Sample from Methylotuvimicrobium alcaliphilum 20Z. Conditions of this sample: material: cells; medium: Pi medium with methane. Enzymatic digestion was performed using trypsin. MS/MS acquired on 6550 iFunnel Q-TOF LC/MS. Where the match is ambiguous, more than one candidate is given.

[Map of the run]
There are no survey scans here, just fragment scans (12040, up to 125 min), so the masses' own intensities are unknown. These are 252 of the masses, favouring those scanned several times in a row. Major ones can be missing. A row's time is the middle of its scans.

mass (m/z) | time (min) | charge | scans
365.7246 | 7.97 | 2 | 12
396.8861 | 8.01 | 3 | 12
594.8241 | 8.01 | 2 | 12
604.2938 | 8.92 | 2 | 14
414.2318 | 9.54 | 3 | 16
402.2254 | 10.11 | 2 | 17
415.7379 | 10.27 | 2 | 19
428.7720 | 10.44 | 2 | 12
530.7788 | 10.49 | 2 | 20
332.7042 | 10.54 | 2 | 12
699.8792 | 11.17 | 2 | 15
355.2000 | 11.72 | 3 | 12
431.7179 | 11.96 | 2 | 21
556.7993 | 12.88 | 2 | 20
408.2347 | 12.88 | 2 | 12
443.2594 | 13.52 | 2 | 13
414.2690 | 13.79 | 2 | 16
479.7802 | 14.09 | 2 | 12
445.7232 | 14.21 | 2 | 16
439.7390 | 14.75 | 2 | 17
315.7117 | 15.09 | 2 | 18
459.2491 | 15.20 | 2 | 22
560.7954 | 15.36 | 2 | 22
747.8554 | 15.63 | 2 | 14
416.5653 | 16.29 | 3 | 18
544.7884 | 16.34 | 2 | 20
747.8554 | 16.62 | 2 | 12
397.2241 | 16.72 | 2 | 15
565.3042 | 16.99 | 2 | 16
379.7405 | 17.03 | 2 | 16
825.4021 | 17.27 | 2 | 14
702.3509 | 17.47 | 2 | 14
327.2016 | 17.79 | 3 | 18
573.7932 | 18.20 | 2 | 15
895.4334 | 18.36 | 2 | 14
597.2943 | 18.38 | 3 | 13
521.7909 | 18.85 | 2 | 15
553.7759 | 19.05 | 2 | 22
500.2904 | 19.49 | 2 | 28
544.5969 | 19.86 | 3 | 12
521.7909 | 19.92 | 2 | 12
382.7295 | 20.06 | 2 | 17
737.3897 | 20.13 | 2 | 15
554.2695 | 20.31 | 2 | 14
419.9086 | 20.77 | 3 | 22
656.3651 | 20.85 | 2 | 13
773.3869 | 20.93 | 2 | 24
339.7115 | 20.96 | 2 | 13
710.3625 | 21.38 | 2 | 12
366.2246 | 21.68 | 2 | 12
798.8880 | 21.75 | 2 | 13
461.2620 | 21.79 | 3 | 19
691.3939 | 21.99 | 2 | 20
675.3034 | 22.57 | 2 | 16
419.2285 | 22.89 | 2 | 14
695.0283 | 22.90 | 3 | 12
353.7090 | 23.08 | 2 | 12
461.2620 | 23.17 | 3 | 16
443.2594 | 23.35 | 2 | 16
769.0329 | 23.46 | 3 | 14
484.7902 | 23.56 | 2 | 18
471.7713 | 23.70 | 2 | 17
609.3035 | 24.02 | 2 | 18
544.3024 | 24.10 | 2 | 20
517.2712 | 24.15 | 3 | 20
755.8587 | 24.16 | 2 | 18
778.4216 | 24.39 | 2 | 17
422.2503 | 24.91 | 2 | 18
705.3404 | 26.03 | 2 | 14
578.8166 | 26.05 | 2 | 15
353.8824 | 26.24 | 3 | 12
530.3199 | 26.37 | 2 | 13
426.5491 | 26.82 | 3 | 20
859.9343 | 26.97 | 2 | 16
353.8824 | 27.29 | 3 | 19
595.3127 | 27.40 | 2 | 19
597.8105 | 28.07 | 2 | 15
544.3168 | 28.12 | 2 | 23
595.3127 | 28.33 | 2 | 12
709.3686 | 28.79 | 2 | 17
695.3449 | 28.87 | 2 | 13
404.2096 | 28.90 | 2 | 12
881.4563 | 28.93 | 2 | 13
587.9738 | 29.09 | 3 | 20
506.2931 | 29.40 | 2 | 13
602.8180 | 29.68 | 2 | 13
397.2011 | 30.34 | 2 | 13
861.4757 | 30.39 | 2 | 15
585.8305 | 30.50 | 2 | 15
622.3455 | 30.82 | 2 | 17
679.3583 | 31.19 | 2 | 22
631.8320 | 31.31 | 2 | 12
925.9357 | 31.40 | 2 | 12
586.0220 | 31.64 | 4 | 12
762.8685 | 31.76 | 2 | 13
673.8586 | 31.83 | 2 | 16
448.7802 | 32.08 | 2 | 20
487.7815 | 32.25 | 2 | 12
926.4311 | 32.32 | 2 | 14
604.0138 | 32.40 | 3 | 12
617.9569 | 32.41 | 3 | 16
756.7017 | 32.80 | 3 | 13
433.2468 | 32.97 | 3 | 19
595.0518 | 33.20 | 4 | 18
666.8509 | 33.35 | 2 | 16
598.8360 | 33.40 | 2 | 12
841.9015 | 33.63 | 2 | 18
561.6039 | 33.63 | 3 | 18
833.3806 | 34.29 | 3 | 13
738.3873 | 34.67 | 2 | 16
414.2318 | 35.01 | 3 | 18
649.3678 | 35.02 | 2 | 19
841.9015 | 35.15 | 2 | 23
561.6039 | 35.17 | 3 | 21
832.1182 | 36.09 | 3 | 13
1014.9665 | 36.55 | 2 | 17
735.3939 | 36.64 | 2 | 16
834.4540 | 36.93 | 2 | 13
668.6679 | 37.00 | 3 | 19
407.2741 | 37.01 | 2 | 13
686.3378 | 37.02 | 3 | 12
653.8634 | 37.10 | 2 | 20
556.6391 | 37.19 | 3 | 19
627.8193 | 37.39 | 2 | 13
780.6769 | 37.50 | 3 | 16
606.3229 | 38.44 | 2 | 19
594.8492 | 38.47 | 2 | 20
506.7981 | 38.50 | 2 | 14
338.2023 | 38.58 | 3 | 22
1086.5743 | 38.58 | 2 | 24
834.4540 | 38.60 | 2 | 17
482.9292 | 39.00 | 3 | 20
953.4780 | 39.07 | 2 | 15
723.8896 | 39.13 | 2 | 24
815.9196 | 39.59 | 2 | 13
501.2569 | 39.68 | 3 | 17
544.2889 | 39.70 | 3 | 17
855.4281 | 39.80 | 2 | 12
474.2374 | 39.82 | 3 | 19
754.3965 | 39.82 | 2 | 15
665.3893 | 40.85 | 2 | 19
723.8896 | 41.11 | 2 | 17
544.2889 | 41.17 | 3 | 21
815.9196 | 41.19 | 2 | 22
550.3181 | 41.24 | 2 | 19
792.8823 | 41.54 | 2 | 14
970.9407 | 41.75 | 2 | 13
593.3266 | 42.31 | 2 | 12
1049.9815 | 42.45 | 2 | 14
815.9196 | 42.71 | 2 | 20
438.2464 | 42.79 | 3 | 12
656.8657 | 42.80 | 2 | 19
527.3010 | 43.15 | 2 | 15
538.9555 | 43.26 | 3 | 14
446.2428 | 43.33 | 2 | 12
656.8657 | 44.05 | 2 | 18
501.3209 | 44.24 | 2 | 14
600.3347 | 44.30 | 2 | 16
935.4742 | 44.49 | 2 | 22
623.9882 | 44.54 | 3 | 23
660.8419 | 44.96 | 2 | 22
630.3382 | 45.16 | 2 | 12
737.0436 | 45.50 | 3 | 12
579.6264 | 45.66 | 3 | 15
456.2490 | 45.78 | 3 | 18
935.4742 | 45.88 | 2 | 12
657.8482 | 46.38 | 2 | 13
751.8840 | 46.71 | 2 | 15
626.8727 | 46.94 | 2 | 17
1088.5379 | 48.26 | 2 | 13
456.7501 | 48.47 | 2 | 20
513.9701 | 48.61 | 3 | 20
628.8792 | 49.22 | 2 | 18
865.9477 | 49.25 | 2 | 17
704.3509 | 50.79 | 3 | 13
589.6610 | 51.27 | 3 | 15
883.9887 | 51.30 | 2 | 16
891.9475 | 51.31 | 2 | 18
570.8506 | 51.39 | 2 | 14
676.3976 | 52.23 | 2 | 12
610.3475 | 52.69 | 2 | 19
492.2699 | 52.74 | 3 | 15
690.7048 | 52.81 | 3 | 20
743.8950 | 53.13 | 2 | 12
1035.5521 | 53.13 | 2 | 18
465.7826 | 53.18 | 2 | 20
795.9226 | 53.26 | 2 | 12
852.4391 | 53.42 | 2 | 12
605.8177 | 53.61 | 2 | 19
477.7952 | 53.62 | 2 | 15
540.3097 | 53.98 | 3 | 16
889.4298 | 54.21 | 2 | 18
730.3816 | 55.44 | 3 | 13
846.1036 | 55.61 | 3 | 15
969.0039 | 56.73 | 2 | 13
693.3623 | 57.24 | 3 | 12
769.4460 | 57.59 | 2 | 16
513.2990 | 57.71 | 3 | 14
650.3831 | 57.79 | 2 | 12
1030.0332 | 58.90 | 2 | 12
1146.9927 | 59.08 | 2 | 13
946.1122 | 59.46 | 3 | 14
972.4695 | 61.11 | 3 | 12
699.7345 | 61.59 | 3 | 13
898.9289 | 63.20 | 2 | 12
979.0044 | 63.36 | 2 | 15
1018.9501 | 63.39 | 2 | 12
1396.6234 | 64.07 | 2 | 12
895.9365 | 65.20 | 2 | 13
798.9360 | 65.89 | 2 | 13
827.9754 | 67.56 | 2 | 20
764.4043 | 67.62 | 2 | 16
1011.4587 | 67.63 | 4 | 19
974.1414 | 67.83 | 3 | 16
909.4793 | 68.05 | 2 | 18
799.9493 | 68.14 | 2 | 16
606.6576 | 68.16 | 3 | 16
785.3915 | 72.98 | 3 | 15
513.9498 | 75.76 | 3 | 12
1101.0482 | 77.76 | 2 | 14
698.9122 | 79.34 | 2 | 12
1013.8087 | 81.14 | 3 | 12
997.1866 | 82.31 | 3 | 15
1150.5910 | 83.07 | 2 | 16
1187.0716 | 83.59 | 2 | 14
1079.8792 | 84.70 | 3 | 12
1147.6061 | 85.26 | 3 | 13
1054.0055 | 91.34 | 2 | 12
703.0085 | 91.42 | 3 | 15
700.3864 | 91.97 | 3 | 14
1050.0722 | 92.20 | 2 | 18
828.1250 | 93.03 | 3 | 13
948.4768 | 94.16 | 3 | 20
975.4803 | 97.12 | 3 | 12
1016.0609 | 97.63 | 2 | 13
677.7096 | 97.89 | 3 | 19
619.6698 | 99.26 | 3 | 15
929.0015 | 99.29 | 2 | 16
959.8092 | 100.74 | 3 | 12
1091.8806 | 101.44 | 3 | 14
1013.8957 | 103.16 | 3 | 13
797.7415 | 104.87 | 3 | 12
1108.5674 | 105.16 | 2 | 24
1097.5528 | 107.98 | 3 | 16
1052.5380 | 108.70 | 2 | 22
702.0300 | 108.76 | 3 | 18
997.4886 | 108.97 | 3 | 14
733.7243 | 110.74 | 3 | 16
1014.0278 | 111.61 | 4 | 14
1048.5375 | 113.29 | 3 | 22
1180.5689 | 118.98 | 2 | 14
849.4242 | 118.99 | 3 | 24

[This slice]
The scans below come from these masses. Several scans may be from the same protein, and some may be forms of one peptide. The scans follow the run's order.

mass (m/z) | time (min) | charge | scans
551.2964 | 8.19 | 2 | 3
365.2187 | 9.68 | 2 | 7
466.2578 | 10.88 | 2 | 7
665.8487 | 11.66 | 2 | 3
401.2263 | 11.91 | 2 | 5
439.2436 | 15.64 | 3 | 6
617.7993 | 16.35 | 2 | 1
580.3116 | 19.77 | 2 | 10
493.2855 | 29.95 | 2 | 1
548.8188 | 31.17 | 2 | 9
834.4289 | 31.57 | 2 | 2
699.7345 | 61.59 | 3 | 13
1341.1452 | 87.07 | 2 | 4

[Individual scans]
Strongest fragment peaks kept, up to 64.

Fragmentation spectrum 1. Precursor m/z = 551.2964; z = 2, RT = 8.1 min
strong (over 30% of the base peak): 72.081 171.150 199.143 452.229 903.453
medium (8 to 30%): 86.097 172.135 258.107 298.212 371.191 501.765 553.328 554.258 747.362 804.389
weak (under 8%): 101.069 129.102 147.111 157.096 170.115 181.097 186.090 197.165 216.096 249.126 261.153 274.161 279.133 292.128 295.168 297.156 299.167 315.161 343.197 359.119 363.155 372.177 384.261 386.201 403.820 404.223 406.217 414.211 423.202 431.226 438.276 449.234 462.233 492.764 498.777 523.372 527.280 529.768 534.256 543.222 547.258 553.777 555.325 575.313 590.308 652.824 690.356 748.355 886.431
Proposed peptide: VVVGGDLSNNK [0.99]
Annotated peaks:
mz,ion
147.11,y1
261.15,y2
462.23,y4
575.31,y5
747.36,y7
804.39,y8
903.45,y9
452.23,y9++
501.77,y10++
199.14,b2
298.21,b3
527.28,b6
129.10,y1-H2O
886.43,y9-NH3
492.76,y10-H2O++
171.15,a2
157.10,int(VG)
72.08,immonium V
86.10,immonium L/I

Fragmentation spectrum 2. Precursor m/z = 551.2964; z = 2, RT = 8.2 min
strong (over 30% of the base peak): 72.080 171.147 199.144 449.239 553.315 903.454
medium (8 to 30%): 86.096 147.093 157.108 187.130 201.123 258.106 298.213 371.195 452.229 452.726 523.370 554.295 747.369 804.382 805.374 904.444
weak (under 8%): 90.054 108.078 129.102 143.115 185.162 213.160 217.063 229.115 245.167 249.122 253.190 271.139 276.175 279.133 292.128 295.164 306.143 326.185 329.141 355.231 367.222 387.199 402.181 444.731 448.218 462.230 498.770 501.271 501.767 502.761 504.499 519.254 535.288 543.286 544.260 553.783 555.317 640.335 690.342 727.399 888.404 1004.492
The same precursor as scan 1 and at about the same time. Recurring here: that scan's b2, b3, y4, y7, y8, y9, y9++ and y10++.
Proposed peptide: VVVGGDLSNNK [0.99]
Annotated peaks:
mz,ion
462.23,y4
690.34,y6
747.37,y7
804.38,y8
903.45,y9
452.23,y9++
501.77,y10++
199.14,b2
298.21,b3
355.23,b4
727.40,b8
129.10,y1-H2O
171.15,a2
201.12,int(LS)
72.08,immonium V
86.10,immonium L/I
452.73,y9++ M+1

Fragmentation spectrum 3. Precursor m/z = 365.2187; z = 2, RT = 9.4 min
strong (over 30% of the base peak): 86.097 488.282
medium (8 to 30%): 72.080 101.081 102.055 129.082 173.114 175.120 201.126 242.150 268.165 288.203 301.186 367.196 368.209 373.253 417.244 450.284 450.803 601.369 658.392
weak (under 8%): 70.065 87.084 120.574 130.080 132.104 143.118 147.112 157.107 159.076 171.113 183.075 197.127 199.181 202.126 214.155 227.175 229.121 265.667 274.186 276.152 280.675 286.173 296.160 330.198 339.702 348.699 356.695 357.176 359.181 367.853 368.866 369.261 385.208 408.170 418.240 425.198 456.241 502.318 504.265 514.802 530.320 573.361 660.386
Proposed peptide: AGIDVVR [0.90]
Annotated peaks:
mz,ion
175.12,y1
274.19,y2
373.25,y3
488.28,y4
601.37,y5
301.19,y5++
658.39,y6
242.15,b3
357.18,b4
456.24,b5
157.11,y1-H2O
214.16,a3
143.12,int(GI-CO)
171.11,int(GI)
385.21,int(GIDV)
72.08,immonium V
86.10,immonium L/I

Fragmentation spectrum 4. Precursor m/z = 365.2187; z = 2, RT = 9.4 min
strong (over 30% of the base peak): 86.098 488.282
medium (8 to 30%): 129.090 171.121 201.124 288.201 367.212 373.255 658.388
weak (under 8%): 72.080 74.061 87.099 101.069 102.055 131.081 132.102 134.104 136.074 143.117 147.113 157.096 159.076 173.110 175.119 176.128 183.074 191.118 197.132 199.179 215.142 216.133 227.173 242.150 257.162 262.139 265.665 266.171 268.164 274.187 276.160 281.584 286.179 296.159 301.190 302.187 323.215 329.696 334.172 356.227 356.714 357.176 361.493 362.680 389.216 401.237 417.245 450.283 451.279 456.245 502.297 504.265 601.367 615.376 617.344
Same precursor as scan 3 and at about the same time. Recurring here: that scan's b5, y1, y2, y3, y4, y5, y5++ and y6.
Proposed peptide: AGIDVVR [0.90]
Annotated peaks:
mz,ion
175.12,y1
274.19,y2
373.26,y3
488.28,y4
601.37,y5
301.19,y5++
658.39,y6
329.70,y6++
242.15,b3
357.18,b4
456.25,b5
257.16,y2-NH3
356.23,y3-NH3
101.07,a2
72.08,immonium V
86.10,immonium L/I

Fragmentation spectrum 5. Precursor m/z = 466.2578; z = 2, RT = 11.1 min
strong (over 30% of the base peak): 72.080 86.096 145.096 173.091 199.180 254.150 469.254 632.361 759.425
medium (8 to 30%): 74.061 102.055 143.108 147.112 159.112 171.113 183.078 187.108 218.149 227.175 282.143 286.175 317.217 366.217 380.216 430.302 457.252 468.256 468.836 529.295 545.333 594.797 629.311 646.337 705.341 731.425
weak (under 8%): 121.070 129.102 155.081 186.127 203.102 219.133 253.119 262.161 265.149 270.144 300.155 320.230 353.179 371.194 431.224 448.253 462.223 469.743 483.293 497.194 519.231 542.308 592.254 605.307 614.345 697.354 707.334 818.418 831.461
Proposed peptide: EAVSDLVAK [0.99]
Annotated peaks:
mz,ion
147.11,y1
218.15,y2
317.22,y3
430.30,y4
545.33,y5
632.36,y6
731.43,y7
366.22,y7++
300.16,b3
129.10,y1-H2O
614.35,y6-H2O
183.08,b2-H2O
282.14,b3-H2O
102.06,a1
173.09,a2
457.25,parent-H2O++
159.11,int(VS-CO)
171.11,int(AV)
187.11,int(VS)
72.08,immonium V
86.10,immonium L/I

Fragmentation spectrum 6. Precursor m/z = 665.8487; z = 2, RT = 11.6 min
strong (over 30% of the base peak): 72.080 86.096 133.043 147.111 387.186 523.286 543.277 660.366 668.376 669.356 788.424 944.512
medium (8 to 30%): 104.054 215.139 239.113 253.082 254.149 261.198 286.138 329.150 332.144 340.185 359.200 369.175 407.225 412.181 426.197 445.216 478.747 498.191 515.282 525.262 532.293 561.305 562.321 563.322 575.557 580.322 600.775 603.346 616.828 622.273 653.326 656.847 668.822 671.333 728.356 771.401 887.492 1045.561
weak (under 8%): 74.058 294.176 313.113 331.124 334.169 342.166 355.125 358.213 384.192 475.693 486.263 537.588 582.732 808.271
Proposed peptide: GDLTGVQGGTNALK [0.99]
Annotated peaks:
mz,ion
147.11,y1
603.35,y6
660.37,y7
788.42,y8
887.49,y9
944.51,y10
1045.56,y11
523.29,y11++
286.14,b3
387.19,b4
543.28,b6
671.33,b7
728.36,b8
771.40,y8-NH3
369.18,b4-H2O
426.20,b5-H2O
525.26,b6-H2O
653.33,b7-H2O
515.28,a6
656.85,parent-H2O++
215.14,int(LT)
72.08,immonium V
86.10,immonium L/I

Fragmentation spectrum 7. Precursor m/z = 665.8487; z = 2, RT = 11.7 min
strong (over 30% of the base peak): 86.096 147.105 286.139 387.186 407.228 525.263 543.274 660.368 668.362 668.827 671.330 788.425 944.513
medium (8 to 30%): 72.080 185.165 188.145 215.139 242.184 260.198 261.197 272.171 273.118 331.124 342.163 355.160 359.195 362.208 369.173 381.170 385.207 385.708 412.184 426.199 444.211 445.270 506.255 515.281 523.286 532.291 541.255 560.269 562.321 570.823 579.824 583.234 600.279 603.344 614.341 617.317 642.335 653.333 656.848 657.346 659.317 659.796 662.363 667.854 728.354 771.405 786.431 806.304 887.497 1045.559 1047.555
Same precursor as scan 6 and at about the same time. Recurring here: scan 6's b8, y6, y7, y8, y9, y10, y11 and y11++.
Proposed peptide: GDLTGVQGGTNALK [0.99]
Annotated peaks:
mz,ion
260.20,y2
445.27,y4
603.34,y6
660.37,y7
788.43,y8
887.50,y9
944.51,y10
1045.56,y11
523.29,y11++
579.82,y12++
286.14,b3
387.19,b4
444.21,b5
543.27,b6
671.33,b7
728.35,b8
242.18,y2-H2O
771.41,y8-NH3
385.71,y8-H2O++
570.82,y12-H2O++
369.17,b4-H2O
426.20,b5-H2O
525.26,b6-H2O
653.33,b7-H2O
515.28,a6
656.85,parent-H2O++
657.35,parent-NH3++
215.14,int(LT)
273.12,int(GTN)
72.08,immonium V
86.10,immonium L/I

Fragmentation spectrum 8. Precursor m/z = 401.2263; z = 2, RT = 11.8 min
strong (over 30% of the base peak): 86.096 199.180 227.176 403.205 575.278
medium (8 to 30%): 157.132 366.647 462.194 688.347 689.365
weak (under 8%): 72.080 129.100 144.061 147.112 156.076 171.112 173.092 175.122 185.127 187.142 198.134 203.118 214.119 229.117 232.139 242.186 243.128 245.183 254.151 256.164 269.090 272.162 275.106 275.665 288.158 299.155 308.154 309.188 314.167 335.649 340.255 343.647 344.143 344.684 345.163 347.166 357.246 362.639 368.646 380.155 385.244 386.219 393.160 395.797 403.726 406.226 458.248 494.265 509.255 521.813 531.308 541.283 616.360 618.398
Proposed peptide: LLLDDGR [0.99]
Annotated peaks:
mz,ion
175.12,y1
232.14,y2
347.17,y3
462.19,y4
575.28,y5
344.68,y6++
227.18,b2
340.26,b3
199.18,a2
229.12,int(LD)
344.14,int(LDD)
86.10,immonium L/I

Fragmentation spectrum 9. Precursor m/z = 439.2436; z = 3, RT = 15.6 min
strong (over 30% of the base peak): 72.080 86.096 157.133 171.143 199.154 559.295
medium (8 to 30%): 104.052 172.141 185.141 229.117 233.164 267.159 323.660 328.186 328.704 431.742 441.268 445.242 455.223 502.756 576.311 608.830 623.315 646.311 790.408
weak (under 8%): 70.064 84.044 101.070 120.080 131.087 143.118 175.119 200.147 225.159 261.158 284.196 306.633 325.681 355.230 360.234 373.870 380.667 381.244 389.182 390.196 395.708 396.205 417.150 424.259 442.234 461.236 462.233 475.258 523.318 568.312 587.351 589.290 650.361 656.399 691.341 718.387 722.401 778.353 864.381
Proposed peptide: VVLDVVDTDGKR [0.99]
Annotated peaks:
mz,ion
175.12,y1
360.23,y3
475.26,y4
576.31,y5
691.34,y6
790.41,y7
395.71,y7++
445.24,y8++
502.76,y9++
559.30,y10++
608.83,y11++
722.40,b7-H2O
328.19,int(VLD)
72.08,immonium V
86.10,immonium L/I

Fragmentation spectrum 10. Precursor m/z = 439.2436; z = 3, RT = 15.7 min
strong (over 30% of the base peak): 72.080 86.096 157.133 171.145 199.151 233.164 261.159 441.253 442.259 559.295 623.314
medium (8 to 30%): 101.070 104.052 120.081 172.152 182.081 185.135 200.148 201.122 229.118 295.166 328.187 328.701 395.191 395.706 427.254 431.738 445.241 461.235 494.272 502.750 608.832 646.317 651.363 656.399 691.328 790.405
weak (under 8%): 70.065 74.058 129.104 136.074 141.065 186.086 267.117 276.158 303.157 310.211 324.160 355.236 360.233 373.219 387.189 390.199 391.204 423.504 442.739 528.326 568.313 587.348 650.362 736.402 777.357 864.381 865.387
The same precursor as scan 9 and at about the same time. Recurring here: that scan's y3, y6, y7, y7++, y8++, y9++, y10++ and y11++.
Proposed peptide: VVLDVVDTDGKR [0.99]
Annotated peaks:
mz,ion
360.23,y3
691.33,y6
790.41,y7
395.71,y7++
445.24,y8++
502.75,y9++
559.30,y10++
608.83,y11++
427.25,b4
387.19,y7-NH3++
328.19,int(VLD)
72.08,immonium V
86.10,immonium L/I

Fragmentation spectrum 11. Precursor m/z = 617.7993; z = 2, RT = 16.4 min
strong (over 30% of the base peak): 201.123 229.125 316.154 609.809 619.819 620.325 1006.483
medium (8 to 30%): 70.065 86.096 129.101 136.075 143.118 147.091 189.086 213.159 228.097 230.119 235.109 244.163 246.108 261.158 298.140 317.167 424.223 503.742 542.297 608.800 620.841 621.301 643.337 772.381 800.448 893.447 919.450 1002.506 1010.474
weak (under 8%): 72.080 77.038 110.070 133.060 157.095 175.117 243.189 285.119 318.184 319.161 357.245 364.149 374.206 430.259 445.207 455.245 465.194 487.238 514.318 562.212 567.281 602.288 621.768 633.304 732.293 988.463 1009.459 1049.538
Proposed peptide: DISFETPNSPK [0.99]
Annotated peaks:
mz,ion
244.16,y2
542.30,y5
643.34,y6
772.38,y7
919.45,y8
1006.48,y9
503.74,y9++
316.15,b3
129.10,y1-H2O
988.46,y9-H2O
298.14,b3-H2O
445.21,b4-H2O
201.12,a2
608.80,parent-H2O++
364.15,int(SFE)
465.19,int(SFET)
70.07,immonium P
86.10,immonium L/I

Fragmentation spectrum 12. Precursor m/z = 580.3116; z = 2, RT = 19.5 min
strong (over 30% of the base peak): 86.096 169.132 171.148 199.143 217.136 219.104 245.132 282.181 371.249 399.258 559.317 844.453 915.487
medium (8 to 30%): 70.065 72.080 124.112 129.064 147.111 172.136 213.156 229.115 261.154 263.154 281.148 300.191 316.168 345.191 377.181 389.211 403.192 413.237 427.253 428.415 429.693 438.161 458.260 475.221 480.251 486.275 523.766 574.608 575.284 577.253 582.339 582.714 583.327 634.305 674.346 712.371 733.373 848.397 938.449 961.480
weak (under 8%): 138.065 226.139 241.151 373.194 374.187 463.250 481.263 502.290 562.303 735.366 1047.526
Proposed peptide: VVLDVVDTDGK [0.99]
Annotated peaks:
mz,ion
147.11,y1
634.31,y6
733.37,y7
848.40,y8
961.48,y9
199.14,b2
427.25,b4
171.15,a2
399.26,a4
72.08,immonium V
86.10,immonium L/I

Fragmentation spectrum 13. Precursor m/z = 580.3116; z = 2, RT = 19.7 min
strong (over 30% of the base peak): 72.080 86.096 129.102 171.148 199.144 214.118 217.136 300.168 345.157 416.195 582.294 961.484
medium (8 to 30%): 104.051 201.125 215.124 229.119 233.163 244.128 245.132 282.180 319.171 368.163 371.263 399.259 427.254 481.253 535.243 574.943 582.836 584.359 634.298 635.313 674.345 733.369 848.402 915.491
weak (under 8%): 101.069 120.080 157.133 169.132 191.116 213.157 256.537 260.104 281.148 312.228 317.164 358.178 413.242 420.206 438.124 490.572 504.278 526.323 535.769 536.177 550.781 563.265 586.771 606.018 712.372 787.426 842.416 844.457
Same precursor as scan 12 and at about the same time. Shared peaks include scan 12's b2, b4, y6, y7, y8 and y9.
Proposed peptide: VVLDVVDTDGK [0.99]
Annotated peaks:
mz,ion
420.21,y4
535.24,y5
634.30,y6
733.37,y7
848.40,y8
961.48,y9
481.25,y9++
199.14,b2
312.23,b3
427.25,b4
526.32,b5
129.10,y1-H2O
358.18,y7-H2O++
416.20,y8-NH3++
171.15,a2
399.26,a4
201.13,int(LD-CO)
229.12,int(LD)
72.08,immonium V
86.10,immonium L/I

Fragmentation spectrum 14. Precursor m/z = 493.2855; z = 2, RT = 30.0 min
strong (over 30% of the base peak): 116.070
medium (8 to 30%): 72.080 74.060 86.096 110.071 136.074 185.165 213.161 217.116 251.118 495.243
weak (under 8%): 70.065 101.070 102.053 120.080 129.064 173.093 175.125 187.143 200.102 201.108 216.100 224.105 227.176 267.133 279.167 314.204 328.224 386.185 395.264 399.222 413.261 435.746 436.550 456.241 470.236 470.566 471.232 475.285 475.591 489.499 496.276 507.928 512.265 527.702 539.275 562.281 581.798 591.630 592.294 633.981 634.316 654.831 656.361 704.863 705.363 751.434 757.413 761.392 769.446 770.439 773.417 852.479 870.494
Proposed peptide: VITVGEGLTP [0.90]
Annotated peaks:
mz,ion
116.07,y1
217.12,y2
773.42,y8
213.16,b2
314.20,b3
656.36,b7
769.45,b8
870.49,b9
395.26,b4-H2O
751.43,b8-H2O
852.48,b9-H2O
185.17,a2
70.07,immonium P
72.08,immonium V
74.06,immonium T
86.10,immonium L/I

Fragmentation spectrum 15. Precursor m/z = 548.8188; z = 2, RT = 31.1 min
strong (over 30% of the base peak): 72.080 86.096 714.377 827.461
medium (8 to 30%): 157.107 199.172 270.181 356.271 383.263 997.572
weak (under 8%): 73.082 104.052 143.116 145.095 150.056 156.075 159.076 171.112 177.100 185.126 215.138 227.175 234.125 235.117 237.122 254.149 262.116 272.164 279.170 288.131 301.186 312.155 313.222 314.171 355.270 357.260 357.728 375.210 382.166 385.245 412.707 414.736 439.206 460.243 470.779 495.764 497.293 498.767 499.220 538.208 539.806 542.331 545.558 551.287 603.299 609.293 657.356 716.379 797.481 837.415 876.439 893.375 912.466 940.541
Proposed peptide: VGILGDLQGPK [0.99]
Annotated peaks:
mz,ion
301.19,y3
542.33,y5
657.36,y6
714.38,y7
827.46,y8
940.54,y9
470.78,y9++
997.57,y10
270.18,b3
383.26,b4
355.27,a4
539.81,parent-H2O++
171.11,int(GI)
227.18,int(IL)
72.08,immonium V
86.10,immonium L/I

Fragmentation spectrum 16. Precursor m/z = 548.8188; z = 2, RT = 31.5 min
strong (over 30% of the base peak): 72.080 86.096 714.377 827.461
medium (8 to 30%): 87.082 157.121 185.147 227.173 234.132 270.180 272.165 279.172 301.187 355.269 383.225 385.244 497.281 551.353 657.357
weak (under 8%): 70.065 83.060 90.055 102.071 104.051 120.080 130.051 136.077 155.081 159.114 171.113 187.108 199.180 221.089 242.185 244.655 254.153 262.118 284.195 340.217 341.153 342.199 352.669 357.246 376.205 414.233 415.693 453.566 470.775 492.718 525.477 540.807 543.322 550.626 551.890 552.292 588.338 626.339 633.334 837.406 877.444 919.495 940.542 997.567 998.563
The same precursor as scan 15 and at about the same time. Recurring here: that scan's b3, y3, y6, y7, y8, y9, y9++ and y10.
Proposed peptide: VGILGDLQGPK [0.99]
Annotated peaks:
mz,ion
301.19,y3
657.36,y6
714.38,y7
827.46,y8
414.23,y8++
940.54,y9
470.78,y9++
997.57,y10
270.18,b3
242.19,a3
155.08,int(GP)
171.11,int(GI)
199.18,int(IL-CO)
227.17,int(IL)
284.20,int(GIL)
70.07,immonium P
72.08,immonium V
86.10,immonium L/I

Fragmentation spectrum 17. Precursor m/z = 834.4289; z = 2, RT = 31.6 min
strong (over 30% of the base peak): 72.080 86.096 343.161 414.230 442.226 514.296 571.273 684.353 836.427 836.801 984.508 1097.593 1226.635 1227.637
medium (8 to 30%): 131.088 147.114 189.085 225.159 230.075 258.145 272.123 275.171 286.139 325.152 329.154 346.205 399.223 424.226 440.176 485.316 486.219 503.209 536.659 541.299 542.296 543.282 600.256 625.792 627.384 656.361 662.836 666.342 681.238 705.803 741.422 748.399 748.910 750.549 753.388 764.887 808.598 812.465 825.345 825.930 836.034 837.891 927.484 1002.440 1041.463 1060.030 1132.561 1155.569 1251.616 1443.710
Proposed peptide: GDLGVEIGDANLPAAQK [0.99]
Annotated peaks:
mz,ion
147.11,y1
275.17,y2
346.21,y3
514.30,y5
627.38,y6
741.42,y7
812.47,y8
927.48,y9
984.51,y10
1097.59,y11
1226.64,y12
748.40,y15++
286.14,b3
343.16,b4
442.23,b5
571.27,b6
684.35,b7
1251.62,b13
325.15,b4-H2O
424.23,b5-H2O
666.34,b7-H2O
258.15,a3
656.36,a7
825.93,parent-NH3++
399.22,int(LGVE)
72.08,immonium V
86.10,immonium L/I

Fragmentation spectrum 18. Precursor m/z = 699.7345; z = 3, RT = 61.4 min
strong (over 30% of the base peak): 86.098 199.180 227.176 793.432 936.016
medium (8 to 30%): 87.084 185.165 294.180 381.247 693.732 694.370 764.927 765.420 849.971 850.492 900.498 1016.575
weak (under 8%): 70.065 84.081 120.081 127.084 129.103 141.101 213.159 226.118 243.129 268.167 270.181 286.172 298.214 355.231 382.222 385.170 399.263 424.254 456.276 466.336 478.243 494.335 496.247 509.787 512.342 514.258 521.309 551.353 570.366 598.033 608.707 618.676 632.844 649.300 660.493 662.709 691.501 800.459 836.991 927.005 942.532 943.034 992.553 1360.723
Proposed peptide: ILATLGPATDKPGVLENLFK [0.99]
Annotated peaks:
mz,ion
294.18,y2
521.31,y4
382.22,y6++
1016.58,y9
1360.72,y12
764.93,y14++
793.43,y15++
849.97,y16++
900.50,y17++
936.02,y18++
992.55,y19++
227.18,b2
298.21,b3
399.26,b4
512.34,b5
129.10,y1-H2O
927.01,y18-H2O++
381.25,b4-H2O
494.34,b5-H2O
551.35,b6-H2O
199.18,a2
693.73,parent-H2O+++
185.17,int(VL-CO)
213.16,int(VL)
226.12,int(GPA)
268.17,int(LGP)
270.18,int(GVL)
385.17,int(PATD)
70.07,immonium P
84.08,immonium K-NH3
86.10,immonium L/I
120.08,immonium F

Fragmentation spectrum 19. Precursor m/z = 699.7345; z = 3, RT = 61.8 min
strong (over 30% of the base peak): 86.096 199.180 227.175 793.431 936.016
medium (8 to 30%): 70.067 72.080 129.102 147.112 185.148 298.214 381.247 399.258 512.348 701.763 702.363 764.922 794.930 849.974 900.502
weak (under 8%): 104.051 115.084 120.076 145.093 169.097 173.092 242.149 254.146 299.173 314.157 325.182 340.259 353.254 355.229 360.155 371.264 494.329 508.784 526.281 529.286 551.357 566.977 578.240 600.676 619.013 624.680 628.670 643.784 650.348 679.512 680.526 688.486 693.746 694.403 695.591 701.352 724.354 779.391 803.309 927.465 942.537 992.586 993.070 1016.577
The same precursor as scan 18 and at about the same time. The peaks in common include that scan's b4, b5, y9, y14++, y15++, y16++, y17++ and y18++.
Proposed peptide: ILATLGPATDKPGVLENLFK [0.90]
Annotated peaks:
mz,ion
147.11,y1
650.35,y5
1016.58,y9
764.92,y14++
793.43,y15++
849.97,y16++
900.50,y17++
936.02,y18++
227.18,b2
298.21,b3
399.26,b4
512.35,b5
129.10,y1-H2O
381.25,b4-H2O
494.33,b5-H2O
551.36,b6-H2O
199.18,a2
371.26,a4
169.10,int(PA)
173.09,int(AT)
70.07,immonium P
72.08,immonium V
86.10,immonium L/I

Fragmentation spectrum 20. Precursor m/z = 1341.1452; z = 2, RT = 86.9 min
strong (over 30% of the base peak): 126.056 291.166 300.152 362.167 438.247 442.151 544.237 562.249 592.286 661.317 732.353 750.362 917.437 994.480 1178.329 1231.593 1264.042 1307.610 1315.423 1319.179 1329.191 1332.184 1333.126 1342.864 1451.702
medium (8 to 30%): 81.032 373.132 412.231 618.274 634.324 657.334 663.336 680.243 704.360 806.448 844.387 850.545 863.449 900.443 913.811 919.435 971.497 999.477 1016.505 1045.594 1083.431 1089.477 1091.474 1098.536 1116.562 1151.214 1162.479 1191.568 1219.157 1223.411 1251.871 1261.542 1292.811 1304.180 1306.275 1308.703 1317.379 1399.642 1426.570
Proposed peptide: AEVFDVANAVVDGTDAIMLSAETASGK [0.99]
Annotated peaks:
mz,ion
291.17,y3
592.29,y6
663.34,y7
750.36,y8
863.45,y9
994.48,y10
1451.70,y15
1191.57,y24++
300.15,b3
562.25,b5
661.32,b6
732.35,b7
917.44,b9
1016.51,b10
544.24,b5-H2O
999.48,b10-NH3
1098.54,b11-NH3
704.36,a7
362.17,int(VFD)

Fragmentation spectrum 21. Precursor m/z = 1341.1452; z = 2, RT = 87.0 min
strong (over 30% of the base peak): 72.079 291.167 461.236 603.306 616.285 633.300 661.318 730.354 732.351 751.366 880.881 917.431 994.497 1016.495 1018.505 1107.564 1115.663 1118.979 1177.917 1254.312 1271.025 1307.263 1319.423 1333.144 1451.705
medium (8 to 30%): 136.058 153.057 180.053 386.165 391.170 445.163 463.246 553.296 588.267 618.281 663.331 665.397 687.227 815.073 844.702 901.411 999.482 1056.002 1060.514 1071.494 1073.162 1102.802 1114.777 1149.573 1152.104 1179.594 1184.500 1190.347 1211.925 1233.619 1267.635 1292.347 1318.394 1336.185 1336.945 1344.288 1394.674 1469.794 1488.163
Same precursor as scan 20 and at about the same time. Shared peaks include that scan's b6, b7, b9, b10, y3, y7, y10 and y15.
Proposed peptide: AEVFDVANAVVDGTDAIMLSAETASGK [0.90]
Annotated peaks:
mz,ion
291.17,y3
463.25,y5
663.33,y7
994.50,y10
1107.56,y11
1394.67,y14
1451.71,y15
1060.51,y22++
661.32,b6
732.35,b7
917.43,b9
1016.50,b10
999.48,b10-NH3
461.24,int(VFDV)
72.08,immonium V

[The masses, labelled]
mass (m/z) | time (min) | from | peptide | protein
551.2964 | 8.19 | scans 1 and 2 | VVVGGDLSNNK | pykA
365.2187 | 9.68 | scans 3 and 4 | AGIDVVR | pykA
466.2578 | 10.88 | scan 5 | EAVSDLVAK | secB
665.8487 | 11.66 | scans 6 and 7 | GDLTGVQGGTNALK | pykA
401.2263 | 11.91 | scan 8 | LLLDDGR | pykA
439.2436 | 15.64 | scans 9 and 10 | VVLDVVDTDGKR | pykA
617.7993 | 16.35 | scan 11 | DISFETPNSPK | secB
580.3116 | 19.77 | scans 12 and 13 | VVLDVVDTDGK | pykA
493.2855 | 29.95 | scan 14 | VITVGEGLTP | pykA
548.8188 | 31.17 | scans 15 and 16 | VGILGDLQGPK | pykA
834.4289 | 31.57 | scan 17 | GDLGVEIGDANLPAAQK | pykA
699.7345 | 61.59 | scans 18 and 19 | ILATLGPATDKPGVLENLFK | pykA
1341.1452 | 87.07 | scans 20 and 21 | AEVFDVANAVVDGTDAIMLSAETASGK | pykA

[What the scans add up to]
- Scans 1, 2, 3, 4, 6, 7, 8, 9, 10, 12, 13, 14, 15, 16, 17, 18, 19, 20 and 21: 11 peptides of Pyruvate kinase (pykA, G4T2L7). These scans cover residues 7-33, 62-72, 124-142, 147-157, 245-261, 293-319 and 458-481 of its 481 residues.
- Scans 5 and 11: 2 peptides of Protein-export protein SecB (secB, G4SYD3). These scans cover residues 21-31 and 113-121 of its 156 residues.